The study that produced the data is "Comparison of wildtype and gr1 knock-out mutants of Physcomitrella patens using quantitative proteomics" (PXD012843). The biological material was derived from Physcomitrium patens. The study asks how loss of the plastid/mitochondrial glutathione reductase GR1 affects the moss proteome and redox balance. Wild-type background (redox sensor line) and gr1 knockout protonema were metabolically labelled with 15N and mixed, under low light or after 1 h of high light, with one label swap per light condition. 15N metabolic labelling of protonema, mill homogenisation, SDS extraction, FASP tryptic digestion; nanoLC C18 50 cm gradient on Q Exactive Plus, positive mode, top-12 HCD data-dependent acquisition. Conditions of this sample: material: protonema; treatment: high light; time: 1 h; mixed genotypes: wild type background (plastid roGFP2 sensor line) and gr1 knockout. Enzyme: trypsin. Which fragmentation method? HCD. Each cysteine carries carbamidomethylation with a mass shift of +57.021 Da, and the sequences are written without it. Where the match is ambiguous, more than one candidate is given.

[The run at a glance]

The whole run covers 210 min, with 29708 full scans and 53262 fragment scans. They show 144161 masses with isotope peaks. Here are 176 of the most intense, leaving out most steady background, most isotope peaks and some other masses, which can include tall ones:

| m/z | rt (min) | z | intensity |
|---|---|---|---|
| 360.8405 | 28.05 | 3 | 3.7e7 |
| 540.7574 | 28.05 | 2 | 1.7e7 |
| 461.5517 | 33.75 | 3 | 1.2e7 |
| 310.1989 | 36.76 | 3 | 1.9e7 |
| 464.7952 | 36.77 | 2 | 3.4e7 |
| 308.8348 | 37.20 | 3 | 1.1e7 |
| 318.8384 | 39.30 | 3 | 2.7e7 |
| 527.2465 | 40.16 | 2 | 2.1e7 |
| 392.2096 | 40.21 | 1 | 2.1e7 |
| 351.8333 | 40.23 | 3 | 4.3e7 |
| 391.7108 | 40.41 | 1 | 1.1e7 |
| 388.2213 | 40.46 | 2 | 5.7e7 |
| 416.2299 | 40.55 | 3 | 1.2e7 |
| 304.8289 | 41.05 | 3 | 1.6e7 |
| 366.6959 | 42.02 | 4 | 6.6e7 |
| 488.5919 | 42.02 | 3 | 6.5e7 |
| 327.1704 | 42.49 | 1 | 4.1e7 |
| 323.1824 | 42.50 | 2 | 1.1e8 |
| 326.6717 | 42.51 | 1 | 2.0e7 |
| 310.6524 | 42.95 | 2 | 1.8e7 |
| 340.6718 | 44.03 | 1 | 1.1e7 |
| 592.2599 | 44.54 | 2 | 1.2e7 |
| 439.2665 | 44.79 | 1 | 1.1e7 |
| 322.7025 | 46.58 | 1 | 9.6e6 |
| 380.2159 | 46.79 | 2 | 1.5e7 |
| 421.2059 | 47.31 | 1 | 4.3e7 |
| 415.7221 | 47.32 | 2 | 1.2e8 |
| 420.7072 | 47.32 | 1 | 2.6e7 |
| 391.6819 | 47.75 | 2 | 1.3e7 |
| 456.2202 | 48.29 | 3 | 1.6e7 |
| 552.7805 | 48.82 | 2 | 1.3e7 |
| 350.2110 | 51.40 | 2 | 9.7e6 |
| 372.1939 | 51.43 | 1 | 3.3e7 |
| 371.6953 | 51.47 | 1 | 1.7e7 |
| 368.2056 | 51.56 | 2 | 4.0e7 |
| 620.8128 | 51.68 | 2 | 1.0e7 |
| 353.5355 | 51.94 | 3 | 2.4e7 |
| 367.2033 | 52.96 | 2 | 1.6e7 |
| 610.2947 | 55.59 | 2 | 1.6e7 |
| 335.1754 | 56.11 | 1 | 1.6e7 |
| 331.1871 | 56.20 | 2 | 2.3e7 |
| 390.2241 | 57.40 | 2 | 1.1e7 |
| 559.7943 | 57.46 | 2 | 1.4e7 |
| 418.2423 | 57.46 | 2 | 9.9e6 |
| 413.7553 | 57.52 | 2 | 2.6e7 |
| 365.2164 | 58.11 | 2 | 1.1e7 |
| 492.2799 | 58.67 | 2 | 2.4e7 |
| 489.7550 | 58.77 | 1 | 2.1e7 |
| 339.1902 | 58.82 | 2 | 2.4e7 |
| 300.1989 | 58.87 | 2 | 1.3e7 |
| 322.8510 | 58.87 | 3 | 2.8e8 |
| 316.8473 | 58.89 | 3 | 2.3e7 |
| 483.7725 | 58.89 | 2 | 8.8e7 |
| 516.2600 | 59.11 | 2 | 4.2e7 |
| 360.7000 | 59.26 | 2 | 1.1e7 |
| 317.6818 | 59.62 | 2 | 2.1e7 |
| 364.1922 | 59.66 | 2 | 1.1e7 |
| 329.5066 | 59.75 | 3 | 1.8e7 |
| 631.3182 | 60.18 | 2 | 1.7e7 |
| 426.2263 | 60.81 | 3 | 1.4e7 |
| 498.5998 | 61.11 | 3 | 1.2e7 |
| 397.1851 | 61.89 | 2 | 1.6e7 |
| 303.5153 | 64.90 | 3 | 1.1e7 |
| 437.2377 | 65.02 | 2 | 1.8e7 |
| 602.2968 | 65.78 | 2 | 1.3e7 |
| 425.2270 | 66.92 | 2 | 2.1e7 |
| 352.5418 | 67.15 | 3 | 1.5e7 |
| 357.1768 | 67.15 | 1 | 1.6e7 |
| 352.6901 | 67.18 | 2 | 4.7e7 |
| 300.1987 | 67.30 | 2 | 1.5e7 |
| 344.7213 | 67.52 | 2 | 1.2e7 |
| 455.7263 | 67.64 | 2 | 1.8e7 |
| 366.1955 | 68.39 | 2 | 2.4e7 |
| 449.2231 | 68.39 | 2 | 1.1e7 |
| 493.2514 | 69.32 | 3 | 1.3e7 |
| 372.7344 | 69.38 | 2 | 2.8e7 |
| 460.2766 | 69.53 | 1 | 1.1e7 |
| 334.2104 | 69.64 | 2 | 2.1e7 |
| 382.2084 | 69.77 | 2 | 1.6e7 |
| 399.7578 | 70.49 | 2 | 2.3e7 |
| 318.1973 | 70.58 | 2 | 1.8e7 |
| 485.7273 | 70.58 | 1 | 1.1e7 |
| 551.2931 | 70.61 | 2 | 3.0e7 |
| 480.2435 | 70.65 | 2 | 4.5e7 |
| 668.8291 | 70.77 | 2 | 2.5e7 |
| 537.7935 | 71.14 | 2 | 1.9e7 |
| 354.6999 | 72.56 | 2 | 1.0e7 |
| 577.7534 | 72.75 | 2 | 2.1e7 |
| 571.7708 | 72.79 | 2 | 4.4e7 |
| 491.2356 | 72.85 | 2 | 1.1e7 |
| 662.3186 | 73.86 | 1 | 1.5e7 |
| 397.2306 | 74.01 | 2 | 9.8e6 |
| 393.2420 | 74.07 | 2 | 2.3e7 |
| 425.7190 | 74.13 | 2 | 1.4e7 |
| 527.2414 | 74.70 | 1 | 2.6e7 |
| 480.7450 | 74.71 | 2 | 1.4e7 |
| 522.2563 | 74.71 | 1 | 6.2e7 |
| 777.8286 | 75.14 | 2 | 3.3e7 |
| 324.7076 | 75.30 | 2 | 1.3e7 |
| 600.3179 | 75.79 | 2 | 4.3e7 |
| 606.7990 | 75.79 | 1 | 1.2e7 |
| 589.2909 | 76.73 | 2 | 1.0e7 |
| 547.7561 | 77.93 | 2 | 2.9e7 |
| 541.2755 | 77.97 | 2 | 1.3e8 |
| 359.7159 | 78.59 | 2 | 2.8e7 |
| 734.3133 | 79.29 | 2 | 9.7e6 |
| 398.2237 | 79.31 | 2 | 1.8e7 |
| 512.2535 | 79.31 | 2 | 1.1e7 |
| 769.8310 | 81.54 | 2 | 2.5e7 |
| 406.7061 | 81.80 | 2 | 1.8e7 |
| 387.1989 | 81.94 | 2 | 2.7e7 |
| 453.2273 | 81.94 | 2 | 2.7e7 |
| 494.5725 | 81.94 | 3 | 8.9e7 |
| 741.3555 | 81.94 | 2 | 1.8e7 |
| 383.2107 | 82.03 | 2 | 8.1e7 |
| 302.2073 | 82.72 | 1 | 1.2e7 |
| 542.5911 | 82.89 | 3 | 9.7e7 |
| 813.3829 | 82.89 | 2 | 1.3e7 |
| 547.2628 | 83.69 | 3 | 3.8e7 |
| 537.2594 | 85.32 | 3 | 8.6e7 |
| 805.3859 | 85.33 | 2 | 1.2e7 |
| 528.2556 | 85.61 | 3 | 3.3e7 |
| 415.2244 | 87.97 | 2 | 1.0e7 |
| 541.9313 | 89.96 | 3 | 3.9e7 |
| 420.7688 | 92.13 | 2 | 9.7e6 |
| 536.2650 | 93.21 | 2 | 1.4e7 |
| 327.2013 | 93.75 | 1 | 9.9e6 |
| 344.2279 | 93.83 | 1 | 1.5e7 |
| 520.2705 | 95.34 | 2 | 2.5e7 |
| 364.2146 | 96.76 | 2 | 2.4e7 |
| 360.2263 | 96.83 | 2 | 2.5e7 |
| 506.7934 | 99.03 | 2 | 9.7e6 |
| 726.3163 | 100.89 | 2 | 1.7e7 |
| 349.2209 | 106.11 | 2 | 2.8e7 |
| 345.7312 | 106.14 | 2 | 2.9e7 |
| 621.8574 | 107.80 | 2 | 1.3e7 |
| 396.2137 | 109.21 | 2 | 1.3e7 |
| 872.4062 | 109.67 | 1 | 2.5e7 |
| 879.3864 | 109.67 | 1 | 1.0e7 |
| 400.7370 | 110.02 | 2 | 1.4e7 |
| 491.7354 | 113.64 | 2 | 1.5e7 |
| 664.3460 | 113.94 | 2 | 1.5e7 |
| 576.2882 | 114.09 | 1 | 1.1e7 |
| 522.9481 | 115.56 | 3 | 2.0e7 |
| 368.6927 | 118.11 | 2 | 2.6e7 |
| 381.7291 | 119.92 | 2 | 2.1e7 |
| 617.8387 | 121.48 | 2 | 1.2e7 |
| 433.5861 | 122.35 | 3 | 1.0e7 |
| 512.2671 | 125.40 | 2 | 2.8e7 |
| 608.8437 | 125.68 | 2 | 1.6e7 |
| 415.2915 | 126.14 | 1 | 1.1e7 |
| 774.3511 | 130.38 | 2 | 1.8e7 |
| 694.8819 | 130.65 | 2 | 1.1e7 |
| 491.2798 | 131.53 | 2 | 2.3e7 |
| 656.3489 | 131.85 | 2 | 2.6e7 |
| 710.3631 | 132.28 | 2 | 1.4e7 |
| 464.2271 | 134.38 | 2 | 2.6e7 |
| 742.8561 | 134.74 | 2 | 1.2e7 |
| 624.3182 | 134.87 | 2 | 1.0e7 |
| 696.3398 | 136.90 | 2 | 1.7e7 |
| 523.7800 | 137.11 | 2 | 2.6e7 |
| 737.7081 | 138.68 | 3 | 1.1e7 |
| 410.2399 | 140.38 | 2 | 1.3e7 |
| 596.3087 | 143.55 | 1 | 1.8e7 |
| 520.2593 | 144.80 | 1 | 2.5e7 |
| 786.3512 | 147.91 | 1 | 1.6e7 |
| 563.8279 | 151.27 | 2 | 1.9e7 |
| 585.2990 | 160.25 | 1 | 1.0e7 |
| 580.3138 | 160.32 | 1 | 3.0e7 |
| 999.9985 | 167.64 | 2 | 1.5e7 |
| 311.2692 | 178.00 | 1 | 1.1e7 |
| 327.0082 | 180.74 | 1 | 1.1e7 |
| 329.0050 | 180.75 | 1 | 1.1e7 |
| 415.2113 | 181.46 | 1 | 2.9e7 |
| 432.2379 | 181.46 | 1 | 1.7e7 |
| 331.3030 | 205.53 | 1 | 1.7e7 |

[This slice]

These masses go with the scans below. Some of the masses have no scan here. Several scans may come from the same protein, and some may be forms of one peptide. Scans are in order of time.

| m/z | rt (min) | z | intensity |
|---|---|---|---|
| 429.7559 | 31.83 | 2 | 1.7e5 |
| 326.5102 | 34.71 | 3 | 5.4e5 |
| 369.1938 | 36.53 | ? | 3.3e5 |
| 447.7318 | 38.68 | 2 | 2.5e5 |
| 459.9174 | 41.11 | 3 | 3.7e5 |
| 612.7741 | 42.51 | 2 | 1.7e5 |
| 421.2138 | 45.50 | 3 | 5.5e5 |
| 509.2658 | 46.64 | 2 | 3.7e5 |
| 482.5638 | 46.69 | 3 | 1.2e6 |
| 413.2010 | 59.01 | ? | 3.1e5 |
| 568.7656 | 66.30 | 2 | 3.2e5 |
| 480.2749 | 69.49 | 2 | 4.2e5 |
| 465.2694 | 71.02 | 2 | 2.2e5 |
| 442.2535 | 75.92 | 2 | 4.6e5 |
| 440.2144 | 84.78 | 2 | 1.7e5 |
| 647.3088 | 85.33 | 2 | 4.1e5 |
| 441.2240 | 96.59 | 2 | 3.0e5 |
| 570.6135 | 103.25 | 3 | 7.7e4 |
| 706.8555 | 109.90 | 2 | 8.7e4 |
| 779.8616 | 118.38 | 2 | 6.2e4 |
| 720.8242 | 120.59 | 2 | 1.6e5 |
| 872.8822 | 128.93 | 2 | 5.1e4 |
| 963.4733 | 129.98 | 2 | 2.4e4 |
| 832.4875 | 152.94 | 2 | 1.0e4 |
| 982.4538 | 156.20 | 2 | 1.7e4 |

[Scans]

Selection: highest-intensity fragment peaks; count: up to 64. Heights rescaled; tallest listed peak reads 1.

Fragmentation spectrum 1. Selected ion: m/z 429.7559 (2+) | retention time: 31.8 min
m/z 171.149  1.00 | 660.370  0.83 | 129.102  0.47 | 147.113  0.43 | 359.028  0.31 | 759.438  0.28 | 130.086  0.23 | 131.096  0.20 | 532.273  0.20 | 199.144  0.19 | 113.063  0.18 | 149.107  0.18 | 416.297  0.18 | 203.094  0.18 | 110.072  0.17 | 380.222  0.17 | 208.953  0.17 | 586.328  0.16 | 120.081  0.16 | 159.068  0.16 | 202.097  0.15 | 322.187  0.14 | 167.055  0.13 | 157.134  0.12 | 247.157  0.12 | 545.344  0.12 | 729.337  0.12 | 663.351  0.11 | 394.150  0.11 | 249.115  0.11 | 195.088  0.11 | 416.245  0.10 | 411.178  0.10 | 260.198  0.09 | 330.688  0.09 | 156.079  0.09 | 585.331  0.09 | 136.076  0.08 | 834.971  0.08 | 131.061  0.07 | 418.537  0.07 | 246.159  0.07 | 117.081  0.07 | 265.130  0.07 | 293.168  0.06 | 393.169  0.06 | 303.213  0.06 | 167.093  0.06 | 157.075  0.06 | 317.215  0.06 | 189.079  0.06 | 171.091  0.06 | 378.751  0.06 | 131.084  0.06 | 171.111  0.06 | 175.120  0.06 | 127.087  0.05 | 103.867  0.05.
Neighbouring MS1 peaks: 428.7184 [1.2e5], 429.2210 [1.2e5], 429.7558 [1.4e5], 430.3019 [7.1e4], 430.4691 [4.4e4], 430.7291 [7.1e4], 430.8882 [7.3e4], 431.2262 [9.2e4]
Top candidate: VVDELRK [very high]
Peak assignments: 129.102 [y1-H2O]; 130.086 [y1-NH3]; 147.113 [y1]; 171.149 [a2]; 199.144 [b2]; 303.213 [y2]; 330.688 [y5^2]; 380.222 [y6^2]; 416.297 [y3]; 545.344 [y4]; 660.370 [y5]; 759.438 [y6]

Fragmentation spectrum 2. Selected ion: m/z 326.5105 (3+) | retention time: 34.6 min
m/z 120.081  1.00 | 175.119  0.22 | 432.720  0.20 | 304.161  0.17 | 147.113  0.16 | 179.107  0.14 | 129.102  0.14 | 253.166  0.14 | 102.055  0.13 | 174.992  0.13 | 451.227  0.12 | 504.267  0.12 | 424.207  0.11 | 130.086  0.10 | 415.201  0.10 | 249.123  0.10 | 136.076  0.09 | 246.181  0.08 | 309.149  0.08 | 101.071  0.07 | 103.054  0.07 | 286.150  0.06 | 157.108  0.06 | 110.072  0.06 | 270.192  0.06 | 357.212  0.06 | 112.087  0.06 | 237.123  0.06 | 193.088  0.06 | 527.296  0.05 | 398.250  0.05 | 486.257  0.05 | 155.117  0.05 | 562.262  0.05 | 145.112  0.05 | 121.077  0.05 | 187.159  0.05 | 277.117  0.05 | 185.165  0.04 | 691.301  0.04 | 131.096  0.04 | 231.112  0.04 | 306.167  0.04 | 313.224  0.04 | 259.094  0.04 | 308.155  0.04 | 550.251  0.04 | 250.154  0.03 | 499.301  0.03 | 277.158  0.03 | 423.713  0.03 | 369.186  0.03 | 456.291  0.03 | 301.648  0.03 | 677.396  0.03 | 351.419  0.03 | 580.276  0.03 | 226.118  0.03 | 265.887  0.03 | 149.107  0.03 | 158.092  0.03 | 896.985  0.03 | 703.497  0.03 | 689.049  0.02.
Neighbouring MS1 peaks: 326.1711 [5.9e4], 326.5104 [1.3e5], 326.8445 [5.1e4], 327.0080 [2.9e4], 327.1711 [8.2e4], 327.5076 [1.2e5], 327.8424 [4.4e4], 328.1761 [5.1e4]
Top candidate: IRQEFER [very high]
Peak assignments: 101.071 [immonium Q]; 102.055 [immonium E]; 112.087 [immonium R-NH3]; 120.081 [immonium F]; 157.108 [y1-H2O]; 158.092 [y1-NH3]; 175.119 [y1]; 226.118 [y3^2]; 249.123 [internal EF-CO]; 253.166 [b2-NH3]; 270.192 [b2]; 277.117 [internal EF]; 286.150 [y2-H2O]; 304.161 [y2]; 398.250 [b3]; 423.713 [y6-H2O^2]; 424.207 [y6-NH3^2]; 432.720 [y6^2]; 451.227 [y3]; 499.301 [a4]; 527.296 [b4]; 562.262 [y4-H2O]; 580.276 [y4]; 691.301 [y5-NH3]

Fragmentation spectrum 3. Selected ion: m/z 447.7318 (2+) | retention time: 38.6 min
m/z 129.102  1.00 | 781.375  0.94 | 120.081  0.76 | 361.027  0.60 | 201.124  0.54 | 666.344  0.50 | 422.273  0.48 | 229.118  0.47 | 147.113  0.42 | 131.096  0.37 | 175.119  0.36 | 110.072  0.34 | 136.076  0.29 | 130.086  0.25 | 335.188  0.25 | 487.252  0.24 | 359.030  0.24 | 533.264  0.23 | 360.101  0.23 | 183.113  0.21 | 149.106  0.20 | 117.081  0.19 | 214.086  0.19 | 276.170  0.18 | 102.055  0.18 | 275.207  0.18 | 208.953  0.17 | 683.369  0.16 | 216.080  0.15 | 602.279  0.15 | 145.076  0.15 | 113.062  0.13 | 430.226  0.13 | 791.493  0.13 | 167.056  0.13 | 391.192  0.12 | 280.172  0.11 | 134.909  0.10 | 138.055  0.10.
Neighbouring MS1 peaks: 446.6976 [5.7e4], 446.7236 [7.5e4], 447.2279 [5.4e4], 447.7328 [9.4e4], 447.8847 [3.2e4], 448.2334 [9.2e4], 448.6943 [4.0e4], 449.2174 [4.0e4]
Top candidate: LDEDFKK [very high]
Peak assignments: 102.055 [immonium E]; 120.081 [immonium F]; 129.102 [y1-H2O]; 130.086 [y1-NH3]; 147.113 [y1]; 201.124 [a2]; 229.118 [b2]; 275.207 [y2]; 276.170 [internal FK]; 360.101 [internal DED]; 391.192 [y6^2]; 422.273 [y3]; 666.344 [y5]; 781.375 [y6]

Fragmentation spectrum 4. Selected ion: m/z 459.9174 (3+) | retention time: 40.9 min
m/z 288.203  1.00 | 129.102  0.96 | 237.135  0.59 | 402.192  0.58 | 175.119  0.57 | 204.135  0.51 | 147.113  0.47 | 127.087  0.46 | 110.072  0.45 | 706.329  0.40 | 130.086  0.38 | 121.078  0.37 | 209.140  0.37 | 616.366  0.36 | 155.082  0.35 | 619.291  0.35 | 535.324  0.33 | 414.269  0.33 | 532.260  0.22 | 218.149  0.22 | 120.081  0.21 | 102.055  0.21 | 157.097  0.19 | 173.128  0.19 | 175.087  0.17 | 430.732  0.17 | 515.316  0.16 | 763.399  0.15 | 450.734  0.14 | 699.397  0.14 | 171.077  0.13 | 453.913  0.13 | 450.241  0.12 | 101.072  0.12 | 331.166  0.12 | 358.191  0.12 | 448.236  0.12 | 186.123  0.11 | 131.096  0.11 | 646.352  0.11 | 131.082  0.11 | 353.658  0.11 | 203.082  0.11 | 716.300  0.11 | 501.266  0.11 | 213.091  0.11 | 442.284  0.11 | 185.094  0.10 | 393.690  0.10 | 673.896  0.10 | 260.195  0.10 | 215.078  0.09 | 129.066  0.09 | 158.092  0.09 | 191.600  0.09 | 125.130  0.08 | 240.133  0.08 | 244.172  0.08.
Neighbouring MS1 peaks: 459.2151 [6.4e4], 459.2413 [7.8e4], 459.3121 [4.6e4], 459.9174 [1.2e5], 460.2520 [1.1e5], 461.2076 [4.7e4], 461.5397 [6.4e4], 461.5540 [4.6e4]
Top candidate: none found

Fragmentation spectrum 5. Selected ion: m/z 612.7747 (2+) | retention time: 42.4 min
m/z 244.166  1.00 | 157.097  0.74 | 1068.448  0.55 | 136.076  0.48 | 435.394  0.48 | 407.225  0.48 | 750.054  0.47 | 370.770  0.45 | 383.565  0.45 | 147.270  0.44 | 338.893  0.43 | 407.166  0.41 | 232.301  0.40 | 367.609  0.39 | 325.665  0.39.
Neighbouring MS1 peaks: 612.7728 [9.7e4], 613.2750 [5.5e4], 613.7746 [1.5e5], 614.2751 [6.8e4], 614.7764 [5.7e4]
Top candidate: VGSSDNEEYPK [high]
Peak assignments: 136.076 [immonium Y]; 157.097 [b2]; 244.166 [y2]; 407.225 [y3]; 1068.448 [y9]

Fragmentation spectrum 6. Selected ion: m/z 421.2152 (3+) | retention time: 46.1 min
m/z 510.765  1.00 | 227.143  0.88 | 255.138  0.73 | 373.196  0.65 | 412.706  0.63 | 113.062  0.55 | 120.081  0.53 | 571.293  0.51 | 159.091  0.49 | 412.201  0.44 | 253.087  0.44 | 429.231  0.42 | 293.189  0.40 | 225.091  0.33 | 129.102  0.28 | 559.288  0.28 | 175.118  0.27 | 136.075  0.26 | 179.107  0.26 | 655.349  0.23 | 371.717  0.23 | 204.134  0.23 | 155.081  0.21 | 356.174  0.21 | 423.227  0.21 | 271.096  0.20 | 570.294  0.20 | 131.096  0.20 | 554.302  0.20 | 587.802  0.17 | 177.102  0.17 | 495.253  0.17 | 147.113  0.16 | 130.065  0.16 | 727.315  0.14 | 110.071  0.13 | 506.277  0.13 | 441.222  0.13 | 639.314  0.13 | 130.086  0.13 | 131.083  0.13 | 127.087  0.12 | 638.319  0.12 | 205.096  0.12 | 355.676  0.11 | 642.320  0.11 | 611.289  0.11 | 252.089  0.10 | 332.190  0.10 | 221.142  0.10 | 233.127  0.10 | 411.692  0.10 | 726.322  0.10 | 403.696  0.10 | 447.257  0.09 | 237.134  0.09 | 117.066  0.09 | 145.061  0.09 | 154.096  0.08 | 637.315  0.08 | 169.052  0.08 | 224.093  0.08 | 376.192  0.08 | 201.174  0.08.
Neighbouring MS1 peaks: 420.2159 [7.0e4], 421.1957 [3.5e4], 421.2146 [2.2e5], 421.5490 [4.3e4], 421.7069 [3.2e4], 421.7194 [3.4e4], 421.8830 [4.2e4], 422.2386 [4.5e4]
Top candidate: SGPYDRPIGGSR [very high]
Peak assignments: 117.066 [a2]; 136.075 [immonium Y]; 145.061 [b2]; 175.118 [y1]; 371.717 [y7^2]; 373.196 [y10^3]; 376.192 [y4]; 429.231 [y8^2]; 510.765 [y9^2]; 559.288 [y10^2]; 587.802 [y11^2]

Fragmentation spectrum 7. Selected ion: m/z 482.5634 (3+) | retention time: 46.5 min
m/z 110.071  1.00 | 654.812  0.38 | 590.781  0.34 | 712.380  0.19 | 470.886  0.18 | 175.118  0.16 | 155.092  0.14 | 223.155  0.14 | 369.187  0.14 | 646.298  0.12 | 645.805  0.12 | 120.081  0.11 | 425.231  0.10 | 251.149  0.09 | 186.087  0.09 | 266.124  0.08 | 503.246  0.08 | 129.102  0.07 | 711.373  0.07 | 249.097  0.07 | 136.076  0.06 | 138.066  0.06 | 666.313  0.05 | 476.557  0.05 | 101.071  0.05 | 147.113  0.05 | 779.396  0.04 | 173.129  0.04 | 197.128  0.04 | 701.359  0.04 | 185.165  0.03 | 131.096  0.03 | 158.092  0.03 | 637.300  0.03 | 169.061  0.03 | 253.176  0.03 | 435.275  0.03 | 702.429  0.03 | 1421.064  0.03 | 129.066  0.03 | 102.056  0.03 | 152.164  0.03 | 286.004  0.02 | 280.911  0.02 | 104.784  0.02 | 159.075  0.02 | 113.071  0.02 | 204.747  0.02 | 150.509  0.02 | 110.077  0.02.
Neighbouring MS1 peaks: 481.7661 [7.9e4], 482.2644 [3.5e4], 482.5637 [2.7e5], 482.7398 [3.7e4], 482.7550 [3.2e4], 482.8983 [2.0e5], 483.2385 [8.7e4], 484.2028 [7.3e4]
Top candidate: HQSEDREELFR [very high]
Peak assignments: 101.071 [immonium Q]; 102.056 [immonium E]; 110.071 [immonium H]; 120.081 [immonium F]; 158.092 [y1-NH3]; 175.118 [y1]; 249.097 [b2-NH3]; 266.124 [b2]; 425.231 [y6^2]; 435.275 [y3]; 476.557 [precursor-H2O^3]; 590.781 [y9^2]; 645.805 [y10-H2O^2]; 646.298 [y10-NH3^2]; 654.812 [y10^2]

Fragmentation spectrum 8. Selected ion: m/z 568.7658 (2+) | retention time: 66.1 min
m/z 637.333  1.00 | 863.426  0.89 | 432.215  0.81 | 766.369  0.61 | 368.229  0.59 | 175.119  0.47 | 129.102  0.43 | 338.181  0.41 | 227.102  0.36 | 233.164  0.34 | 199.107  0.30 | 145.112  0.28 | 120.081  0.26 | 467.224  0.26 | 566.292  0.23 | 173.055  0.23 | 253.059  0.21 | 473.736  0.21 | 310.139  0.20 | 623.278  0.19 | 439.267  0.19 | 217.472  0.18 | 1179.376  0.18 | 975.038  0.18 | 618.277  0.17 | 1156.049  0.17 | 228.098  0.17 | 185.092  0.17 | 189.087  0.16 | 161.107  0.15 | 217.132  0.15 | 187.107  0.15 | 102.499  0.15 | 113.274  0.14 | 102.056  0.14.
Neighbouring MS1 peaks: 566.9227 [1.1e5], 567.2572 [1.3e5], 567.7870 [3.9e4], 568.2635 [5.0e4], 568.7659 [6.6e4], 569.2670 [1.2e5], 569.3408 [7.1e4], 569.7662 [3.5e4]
Top candidate: GDTPEAVEYR [very high]
Peak assignments: 102.056 [immonium E]; 173.055 [b2]; 175.119 [y1]; 199.107 [internal TP]; 227.102 [internal PE]; 338.181 [y2]; 432.215 [y7^2]; 467.224 [y3]; 473.736 [y8-H2O^2]; 566.292 [y4]; 637.333 [y5]; 766.369 [y6]; 863.426 [y7]

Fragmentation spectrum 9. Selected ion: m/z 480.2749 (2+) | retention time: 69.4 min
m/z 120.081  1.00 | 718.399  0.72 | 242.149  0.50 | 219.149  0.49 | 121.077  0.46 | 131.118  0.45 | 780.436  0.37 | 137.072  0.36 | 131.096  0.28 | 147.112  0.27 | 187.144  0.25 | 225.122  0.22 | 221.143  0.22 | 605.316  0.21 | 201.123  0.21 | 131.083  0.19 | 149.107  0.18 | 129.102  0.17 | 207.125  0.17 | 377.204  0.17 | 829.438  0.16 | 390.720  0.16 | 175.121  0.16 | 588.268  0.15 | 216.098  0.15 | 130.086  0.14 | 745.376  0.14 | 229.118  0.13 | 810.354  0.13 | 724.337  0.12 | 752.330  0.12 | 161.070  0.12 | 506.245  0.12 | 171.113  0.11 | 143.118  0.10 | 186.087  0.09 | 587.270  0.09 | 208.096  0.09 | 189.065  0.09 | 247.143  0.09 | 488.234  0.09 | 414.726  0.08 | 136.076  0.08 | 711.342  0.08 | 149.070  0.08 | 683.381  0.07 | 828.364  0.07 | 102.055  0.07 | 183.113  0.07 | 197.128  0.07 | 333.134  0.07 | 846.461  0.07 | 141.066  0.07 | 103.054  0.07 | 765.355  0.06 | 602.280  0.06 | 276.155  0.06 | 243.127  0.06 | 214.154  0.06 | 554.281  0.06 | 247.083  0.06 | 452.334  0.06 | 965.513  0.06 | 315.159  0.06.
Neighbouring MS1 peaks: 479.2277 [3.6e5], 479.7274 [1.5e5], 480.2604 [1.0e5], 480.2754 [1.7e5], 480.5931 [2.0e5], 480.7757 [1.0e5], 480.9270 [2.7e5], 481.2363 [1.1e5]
Top candidate: LQIVETEK [very high]
Peak assignments: 102.055 [immonium E]; 129.102 [y1-H2O]; 130.086 [y1-NH3]; 147.112 [y1]; 214.154 [a2]; 225.122 [b2-NH3]; 242.149 [b2]; 276.155 [y2]; 377.204 [y3]; 414.726 [y7-H2O^2]; 488.234 [y4-H2O]; 506.245 [y4]; 605.316 [y5]; 718.399 [y6]; 829.438 [y7-NH3]; 846.461 [y7]

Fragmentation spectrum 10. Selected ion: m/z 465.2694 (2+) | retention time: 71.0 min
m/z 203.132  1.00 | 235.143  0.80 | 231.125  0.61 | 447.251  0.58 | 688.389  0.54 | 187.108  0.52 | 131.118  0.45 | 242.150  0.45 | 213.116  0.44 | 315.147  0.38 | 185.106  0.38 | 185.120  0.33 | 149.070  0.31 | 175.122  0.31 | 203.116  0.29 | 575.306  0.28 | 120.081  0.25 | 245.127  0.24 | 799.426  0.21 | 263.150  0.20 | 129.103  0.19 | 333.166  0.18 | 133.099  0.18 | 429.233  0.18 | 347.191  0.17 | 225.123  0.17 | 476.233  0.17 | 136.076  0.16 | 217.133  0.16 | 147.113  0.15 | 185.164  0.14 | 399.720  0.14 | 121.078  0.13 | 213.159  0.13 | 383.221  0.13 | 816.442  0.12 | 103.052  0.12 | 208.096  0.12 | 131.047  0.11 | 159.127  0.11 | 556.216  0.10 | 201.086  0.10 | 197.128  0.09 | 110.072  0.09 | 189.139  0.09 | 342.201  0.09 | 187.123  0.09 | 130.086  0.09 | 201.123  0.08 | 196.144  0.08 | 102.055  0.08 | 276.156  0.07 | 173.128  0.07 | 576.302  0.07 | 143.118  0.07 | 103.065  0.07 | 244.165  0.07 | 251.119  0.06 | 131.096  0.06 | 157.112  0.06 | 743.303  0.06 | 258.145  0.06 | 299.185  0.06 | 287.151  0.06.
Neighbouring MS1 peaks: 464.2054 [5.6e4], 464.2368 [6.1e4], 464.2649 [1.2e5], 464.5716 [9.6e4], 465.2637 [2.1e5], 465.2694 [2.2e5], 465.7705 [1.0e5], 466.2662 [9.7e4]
Top candidate: LQIVEAEK [high]
Peak assignments: 102.055 [immonium E]; 129.103 [y1-H2O]; 130.086 [y1-NH3]; 147.113 [y1]; 225.123 [b2-NH3]; 242.150 [b2]; 258.145 [y2-H2O]; 276.156 [y2]; 347.191 [y3]; 399.720 [y7-H2O^2]; 476.233 [y4]; 575.306 [y5]; 688.389 [y6]; 799.426 [y7-NH3]; 816.442 [y7]

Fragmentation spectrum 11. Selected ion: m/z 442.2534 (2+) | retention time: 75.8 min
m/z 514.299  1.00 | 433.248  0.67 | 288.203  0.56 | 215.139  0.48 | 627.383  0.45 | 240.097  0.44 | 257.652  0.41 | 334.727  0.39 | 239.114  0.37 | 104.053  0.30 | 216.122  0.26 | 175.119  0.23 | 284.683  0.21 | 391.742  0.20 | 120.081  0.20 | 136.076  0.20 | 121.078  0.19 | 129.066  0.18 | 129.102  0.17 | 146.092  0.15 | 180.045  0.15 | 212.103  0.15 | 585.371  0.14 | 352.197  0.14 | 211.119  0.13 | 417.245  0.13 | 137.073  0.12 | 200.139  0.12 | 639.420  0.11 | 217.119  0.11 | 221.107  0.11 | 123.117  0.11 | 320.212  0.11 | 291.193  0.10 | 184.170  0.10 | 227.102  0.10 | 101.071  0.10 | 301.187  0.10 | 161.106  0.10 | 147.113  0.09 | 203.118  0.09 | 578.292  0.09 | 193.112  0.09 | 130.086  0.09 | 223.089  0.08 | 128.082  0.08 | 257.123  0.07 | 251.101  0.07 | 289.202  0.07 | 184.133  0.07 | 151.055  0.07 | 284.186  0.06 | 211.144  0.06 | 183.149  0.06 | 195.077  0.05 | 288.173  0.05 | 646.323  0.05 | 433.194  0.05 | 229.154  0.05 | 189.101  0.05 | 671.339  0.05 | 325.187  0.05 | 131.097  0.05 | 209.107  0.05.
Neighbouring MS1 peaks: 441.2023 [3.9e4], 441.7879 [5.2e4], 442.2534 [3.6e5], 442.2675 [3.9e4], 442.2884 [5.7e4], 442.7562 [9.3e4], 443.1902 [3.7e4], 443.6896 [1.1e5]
Top candidate: QQLPEIR [very high]
Peak assignments: 101.071 [a1]; 175.119 [y1]; 183.149 [internal LP-CO]; 211.144 [internal LP]; 227.102 [internal PE]; 239.114 [b2-H2O]; 240.097 [b2-NH3]; 257.123 [b2]; 257.652 [y4^2]; 288.203 [y2]; 352.197 [b3-H2O]; 417.245 [y3]; 433.248 [precursor-H2O^2]; 514.299 [y4]; 578.292 [b5-H2O]; 627.383 [y5]

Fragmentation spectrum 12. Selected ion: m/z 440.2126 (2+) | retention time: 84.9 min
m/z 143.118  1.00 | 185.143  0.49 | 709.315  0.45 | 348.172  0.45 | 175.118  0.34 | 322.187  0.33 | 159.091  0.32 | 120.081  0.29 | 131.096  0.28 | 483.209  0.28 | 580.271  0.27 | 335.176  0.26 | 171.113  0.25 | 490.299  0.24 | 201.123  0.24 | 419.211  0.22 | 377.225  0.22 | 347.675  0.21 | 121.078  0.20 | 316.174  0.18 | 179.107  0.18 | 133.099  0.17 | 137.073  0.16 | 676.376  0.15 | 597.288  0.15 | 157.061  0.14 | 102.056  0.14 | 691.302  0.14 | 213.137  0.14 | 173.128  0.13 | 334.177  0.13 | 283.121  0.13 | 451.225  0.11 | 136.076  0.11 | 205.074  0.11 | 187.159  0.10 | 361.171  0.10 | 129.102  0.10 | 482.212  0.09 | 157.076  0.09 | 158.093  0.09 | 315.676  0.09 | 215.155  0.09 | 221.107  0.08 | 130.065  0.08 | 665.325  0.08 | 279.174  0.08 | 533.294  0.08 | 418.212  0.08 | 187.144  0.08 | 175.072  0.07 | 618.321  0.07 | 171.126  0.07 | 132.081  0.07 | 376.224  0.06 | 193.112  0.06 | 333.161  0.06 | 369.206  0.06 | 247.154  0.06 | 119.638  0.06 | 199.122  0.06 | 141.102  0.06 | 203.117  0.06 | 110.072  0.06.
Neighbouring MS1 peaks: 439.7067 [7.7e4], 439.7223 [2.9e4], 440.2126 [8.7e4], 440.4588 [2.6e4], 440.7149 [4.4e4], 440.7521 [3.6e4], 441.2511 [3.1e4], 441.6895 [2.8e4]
Top candidate: GLEEEFR [high]
Peak assignments: 102.056 [immonium E]; 120.081 [immonium F]; 143.118 [a2]; 158.093 [y1-NH3]; 171.113 [b2]; 175.118 [y1]; 322.187 [y2]; 451.225 [y3]; 580.271 [y4]; 691.302 [y5-H2O]; 709.315 [y5]

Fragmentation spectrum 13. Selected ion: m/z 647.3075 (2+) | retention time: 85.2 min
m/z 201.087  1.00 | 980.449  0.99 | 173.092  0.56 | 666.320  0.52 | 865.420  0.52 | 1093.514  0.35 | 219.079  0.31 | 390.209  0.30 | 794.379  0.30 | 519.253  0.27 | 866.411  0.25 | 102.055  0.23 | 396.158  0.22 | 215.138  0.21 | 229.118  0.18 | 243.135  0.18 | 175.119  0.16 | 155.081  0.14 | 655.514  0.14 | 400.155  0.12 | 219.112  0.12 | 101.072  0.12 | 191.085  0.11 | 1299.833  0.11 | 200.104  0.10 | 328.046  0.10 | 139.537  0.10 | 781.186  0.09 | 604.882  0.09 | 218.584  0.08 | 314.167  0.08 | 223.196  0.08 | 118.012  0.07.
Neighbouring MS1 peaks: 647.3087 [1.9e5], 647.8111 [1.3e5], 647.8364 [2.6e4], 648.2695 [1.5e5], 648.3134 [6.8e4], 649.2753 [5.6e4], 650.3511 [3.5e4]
Top candidate: AEIDAQFESQR [very high]
Peak assignments: 101.072 [immonium Q]; 102.055 [immonium E]; 173.092 [a2]; 175.119 [y1]; 200.104 [internal AQ]; 201.087 [b2]; 215.138 [internal EI-CO]; 229.118 [internal ID]; 243.135 [internal EI]; 314.167 [b3]; 390.209 [y3]; 519.253 [y4]; 666.320 [y5]; 794.379 [y6]; 865.420 [y7]; 980.449 [y8]

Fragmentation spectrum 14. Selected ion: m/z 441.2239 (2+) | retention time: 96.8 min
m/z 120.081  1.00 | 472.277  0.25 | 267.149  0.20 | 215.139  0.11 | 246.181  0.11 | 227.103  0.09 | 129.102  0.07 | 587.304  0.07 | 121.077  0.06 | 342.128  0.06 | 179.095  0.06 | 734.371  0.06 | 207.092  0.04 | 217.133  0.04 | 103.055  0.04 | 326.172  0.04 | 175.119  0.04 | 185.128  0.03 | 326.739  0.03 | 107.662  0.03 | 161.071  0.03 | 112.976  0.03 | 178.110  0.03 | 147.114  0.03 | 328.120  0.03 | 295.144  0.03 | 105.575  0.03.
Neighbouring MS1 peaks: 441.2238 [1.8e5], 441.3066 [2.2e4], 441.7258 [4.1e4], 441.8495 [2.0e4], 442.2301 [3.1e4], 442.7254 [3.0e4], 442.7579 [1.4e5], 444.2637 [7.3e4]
Top candidate: FFDPEVK [very high]
Peak assignments: 120.081 [immonium F]; 129.102 [y1-H2O]; 147.114 [y1]; 227.103 [internal PE]; 246.181 [y2]; 267.149 [a2]; 295.144 [b2]; 326.172 [internal PEV]; 342.128 [internal DPE]; 472.277 [y4]; 587.304 [y5]; 734.371 [y6]

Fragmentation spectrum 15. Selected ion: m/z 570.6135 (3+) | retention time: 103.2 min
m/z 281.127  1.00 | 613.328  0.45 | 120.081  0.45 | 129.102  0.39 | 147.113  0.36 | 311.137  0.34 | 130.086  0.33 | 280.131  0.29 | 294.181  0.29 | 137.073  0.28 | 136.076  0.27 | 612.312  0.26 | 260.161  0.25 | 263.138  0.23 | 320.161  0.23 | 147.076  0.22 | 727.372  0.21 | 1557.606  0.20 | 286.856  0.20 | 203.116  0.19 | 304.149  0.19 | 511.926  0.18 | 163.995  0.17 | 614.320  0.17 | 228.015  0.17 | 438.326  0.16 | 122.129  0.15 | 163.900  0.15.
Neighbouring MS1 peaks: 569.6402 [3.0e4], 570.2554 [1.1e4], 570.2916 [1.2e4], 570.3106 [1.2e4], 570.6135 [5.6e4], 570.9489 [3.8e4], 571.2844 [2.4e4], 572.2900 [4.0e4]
Top candidate: LRDLDNQDQGNFFK [high]
Peak assignments: 120.081 [immonium F]; 129.102 [y1-H2O]; 130.086 [y1-NH3]; 147.113 [y1]; 294.181 [y2]; 612.312 [y5]; 613.328 [b5]; 727.372 [b6]

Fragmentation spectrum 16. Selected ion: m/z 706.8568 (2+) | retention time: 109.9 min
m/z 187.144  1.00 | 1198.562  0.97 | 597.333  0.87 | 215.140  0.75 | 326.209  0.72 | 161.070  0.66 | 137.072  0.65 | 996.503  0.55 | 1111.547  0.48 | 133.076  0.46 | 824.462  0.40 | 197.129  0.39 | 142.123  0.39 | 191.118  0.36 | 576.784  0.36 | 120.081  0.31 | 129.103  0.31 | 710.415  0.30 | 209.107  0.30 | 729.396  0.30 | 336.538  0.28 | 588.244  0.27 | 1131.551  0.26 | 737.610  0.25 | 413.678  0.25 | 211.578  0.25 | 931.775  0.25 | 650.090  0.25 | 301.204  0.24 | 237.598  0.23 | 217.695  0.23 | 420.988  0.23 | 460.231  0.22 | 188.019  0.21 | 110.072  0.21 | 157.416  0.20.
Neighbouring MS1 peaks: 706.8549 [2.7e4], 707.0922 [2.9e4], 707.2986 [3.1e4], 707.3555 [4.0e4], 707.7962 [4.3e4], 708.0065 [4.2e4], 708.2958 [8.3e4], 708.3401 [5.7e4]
Top candidate: LTSDGDNIDRPPL [very high]
Peak assignments: 187.144 [a2]; 197.129 [b2-H2O]; 215.140 [b2]; 326.209 [y3]; 597.333 [y5]; 710.415 [y6]; 824.462 [y7]; 996.503 [y9]; 1111.547 [y10]; 1198.562 [y11]

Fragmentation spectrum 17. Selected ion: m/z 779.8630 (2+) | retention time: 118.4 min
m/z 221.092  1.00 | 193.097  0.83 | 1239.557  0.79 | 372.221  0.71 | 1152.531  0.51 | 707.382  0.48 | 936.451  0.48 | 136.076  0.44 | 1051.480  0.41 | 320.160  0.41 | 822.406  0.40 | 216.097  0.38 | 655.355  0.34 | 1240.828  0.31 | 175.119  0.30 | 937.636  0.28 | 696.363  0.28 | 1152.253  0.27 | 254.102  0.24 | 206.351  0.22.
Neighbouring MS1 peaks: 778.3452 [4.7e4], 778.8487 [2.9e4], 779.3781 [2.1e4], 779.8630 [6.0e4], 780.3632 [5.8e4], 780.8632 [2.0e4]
Top candidate: GYVSTDNN[Deamidated]GGFASIR [very high]
Peak assignments: 136.076 [immonium Y]; 175.119 [y1]; 193.097 [a2]; 221.092 [b2]; 320.160 [b3]; 707.382 [y7]; 822.406 [y8]; 936.451 [y9]; 1051.480 [y10]; 1152.531 [y11]; 1239.557 [y12]

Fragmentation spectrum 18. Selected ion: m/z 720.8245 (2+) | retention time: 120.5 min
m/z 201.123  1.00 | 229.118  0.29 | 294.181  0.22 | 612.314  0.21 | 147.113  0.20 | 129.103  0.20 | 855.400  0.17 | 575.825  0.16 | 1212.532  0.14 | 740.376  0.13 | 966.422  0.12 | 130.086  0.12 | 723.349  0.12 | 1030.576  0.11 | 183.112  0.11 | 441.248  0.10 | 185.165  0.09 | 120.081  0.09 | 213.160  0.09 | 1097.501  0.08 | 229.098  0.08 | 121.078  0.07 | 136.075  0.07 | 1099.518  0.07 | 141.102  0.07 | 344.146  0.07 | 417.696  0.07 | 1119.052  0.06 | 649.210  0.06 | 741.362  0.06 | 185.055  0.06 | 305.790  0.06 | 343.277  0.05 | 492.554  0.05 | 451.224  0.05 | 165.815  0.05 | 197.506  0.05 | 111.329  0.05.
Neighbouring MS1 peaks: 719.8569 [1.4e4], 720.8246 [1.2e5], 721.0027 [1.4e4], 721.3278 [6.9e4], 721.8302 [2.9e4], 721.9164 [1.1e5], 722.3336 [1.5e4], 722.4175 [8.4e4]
Compared with scan 15, this peptide measures about 269.18 Da lighter. The peaks in common include that scan's y1, y2 and y5. Shifted by that mass: scan 15's b5 to 344.146 (b3 here).
Top candidate: DLDNQDQGNFFK [very high]
Peak assignments: 120.081 [immonium F]; 129.103 [y1-H2O]; 130.086 [y1-NH3]; 147.113 [y1]; 201.123 [a2]; 229.118 [b2]; 294.181 [y2]; 344.146 [b3]; 441.248 [y3]; 612.314 [y5]; 723.349 [y6-NH3]; 740.376 [y6]; 855.400 [y7]; 966.422 [y8-NH3]; 1097.501 [y9]; 1212.532 [y10]

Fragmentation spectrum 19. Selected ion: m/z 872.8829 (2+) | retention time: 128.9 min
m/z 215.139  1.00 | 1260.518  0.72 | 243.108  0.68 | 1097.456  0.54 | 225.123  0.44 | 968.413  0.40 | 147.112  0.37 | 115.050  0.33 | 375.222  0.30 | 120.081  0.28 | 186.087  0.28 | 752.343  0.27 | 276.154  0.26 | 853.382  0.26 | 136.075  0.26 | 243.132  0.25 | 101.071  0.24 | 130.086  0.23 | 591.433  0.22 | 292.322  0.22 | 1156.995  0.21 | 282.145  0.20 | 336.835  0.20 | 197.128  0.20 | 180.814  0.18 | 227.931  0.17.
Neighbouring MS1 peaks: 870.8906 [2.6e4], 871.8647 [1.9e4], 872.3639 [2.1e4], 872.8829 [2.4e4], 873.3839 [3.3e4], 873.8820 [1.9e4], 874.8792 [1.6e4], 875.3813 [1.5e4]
Top candidate: ELGGQYEDTFDDVEK [very high]
Peak assignments: 101.071 [immonium Q]; 115.050 [internal GG]; 120.081 [immonium F]; 130.086 [y1-NH3]; 136.075 [immonium Y]; 147.112 [y1]; 186.087 [internal GQ]; 215.139 [a2]; 225.123 [b2-H2O]; 243.108 [internal GGQ]; 243.132 [b2]; 276.154 [y2]; 282.145 [b3-H2O]; 375.222 [y3]; 752.343 [y6]; 853.382 [y7]; 968.413 [y8]; 1097.456 [y9]; 1260.518 [y10]

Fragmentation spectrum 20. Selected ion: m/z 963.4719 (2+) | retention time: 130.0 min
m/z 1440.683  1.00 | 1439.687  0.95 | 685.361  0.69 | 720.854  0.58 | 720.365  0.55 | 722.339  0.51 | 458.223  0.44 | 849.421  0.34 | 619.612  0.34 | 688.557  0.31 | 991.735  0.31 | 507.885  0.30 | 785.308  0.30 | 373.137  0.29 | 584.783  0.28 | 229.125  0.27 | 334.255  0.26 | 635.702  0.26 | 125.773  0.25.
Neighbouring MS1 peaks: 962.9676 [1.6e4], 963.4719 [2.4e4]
Top candidate: GGEELPAQDEITPLGNER with an M+1 precursor [low]; alternatively GGEELPAQ[Deamidated]DEITPLGNER [very low]
Either deamidation, or the instrument picked a heavier isotope.
Peak assignments (first sequence): 373.137 [b4]; 685.361 [y6]; 720.365 [y13^2]; 1439.687 [y13]; 1440.683 [y13 13C]

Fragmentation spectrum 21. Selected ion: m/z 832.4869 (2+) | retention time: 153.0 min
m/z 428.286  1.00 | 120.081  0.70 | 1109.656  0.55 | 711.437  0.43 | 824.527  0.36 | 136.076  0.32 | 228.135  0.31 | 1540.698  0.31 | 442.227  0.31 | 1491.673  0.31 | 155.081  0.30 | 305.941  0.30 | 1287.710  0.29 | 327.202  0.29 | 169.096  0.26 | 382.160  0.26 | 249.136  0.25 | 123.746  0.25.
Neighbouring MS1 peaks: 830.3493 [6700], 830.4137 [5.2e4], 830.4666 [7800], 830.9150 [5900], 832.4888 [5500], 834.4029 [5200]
Top candidate: VVQDIEGVISPVPALK [high]
Peak assignments: 169.096 [internal PA]; 228.135 [internal VQ]; 327.202 [b3]; 428.286 [y4]; 442.227 [b4]; 711.437 [y7]; 824.527 [y8]; 1109.656 [y11]

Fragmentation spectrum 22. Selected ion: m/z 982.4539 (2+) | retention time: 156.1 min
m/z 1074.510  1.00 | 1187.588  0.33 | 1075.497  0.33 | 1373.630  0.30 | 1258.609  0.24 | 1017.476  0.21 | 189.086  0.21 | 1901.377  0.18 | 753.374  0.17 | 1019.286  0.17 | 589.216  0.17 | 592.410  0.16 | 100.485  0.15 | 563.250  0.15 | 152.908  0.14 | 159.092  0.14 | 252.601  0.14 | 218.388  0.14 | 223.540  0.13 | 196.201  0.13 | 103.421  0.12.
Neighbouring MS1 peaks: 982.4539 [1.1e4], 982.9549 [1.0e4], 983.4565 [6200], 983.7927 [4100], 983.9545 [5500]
Top candidate: TSTDWDALGYTSGFDTVK [high]
Peak assignments: 159.092 [immonium W]; 189.086 [b2]; 753.374 [y7]; 1017.476 [y9]; 1074.510 [y10]; 1187.588 [y11]; 1258.609 [y12]; 1373.630 [y13]

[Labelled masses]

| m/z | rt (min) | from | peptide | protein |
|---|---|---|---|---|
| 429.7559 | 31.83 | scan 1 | VVDELRK | NAD(P)-binding domain-containing protein (A9RF95) |
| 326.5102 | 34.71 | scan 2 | IRQEFER | Uncharacterized protein (A9SDL8) |
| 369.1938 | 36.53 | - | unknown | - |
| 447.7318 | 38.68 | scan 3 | LDEDFKK | Peptidase M50 domain-containing protein (A0A2K1IGR6) |
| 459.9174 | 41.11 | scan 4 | unknown | - |
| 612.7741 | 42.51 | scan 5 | VGSSDNEEYPK | Uncharacterized protein (A9SDL8) |
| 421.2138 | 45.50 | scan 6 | SGPYDRPIGGSR | Glycine-rich RNA-binding protein (A0A2K1J2M9) |
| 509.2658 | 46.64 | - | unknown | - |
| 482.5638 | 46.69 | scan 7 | HQSEDREELFR | Uncharacterized protein (A0A2K1IYQ9) |
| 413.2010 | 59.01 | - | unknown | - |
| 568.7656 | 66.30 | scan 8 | GDTPEAVEYR | NAD(P)-binding domain-containing protein (A9RF95) |
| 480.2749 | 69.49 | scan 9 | LQIVETEK | Uncharacterized protein (A9SDL8) |
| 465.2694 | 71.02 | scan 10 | LQIVEAEK | a variant or close relative of Uncharacterized protein (A9SDL8) |
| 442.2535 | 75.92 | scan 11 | QQLPEIR | Uncharacterized protein (A9SDL8) |
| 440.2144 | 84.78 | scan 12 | GLEEEFR | Glycine-rich RNA-binding protein (A0A2K1J2M9) |
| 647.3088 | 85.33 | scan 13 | AEIDAQFESQR | Peptidase M50 domain-containing protein (A0A2K1IGR6) |
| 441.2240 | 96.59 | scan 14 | FFDPEVK | NAD(P)-binding domain-containing protein (A9RF95) |
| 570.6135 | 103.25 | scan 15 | LRDLDNQDQGNFFK | Peptidase M50 domain-containing protein (A0A2K1IGR6) |
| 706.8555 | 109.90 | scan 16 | LTSDGDNIDRPPL | Chaperonin-like RbcX protein (A0A2K1JP07) |
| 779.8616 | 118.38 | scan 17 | GYVSTDNN[Deamidated]GGFASIR | NAD(P)-binding domain-containing protein (A9RF95) |
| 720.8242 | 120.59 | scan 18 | DLDNQDQGNFFK | Peptidase M50 domain-containing protein (A0A2K1IGR6) |
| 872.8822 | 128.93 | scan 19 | ELGGQYEDTFDDVEK | Chaperonin-like RbcX protein (A0A2K1JP07) |
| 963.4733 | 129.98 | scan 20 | GGEELPAQDEITPLGNER with an M+1 precursor (only a guess) | Peptidase M50 domain-containing protein (A0A2K1IGR6), if the peptide is right |
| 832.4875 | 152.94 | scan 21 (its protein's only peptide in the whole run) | VVQDIEGVISPVPALK | SEC7 domain-containing protein (A0A2K1KBN3) (rests on one peptide) |
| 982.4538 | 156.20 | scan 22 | TSTDWDALGYTSGFDTVK | NAD(P)-binding domain-containing protein (A9RF95) |

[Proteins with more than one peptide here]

- Scans 1, 8, 14, 17 and 22: 5 peptides of NAD(P)-binding domain-containing protein (LOC112278073, A9RF95). These scans cover residues 131-137, 211-227, 297-311 and 344-361 of its 591 residues.
- Scans 2, 5, 9, 10 and 11: 5 peptides of Uncharacterized protein (LOC112294396, A9SDL8) or of its close relatives.
- Scans 3, 13, 15 and 18: 4 peptides of Peptidase M50 domain-containing protein (LOC112276841, A0A2K1IGR6). These scans cover residues 108-114, 136-149 and 255-265 of its 572 residues. Scan 20 may belong here too.
- Scans 6 and 12: 2 peptides of Glycine-rich RNA-binding protein (LOC112294515, A0A2K1J2M9). These scans cover residues 22-28 and 246-257 of its 263 residues.
- Scans 16 and 19: 2 peptides of Chaperonin-like RbcX protein (LOC112290021, A0A2K1JP07). These scans cover residues 98-112 and 213-225 of its 225 residues.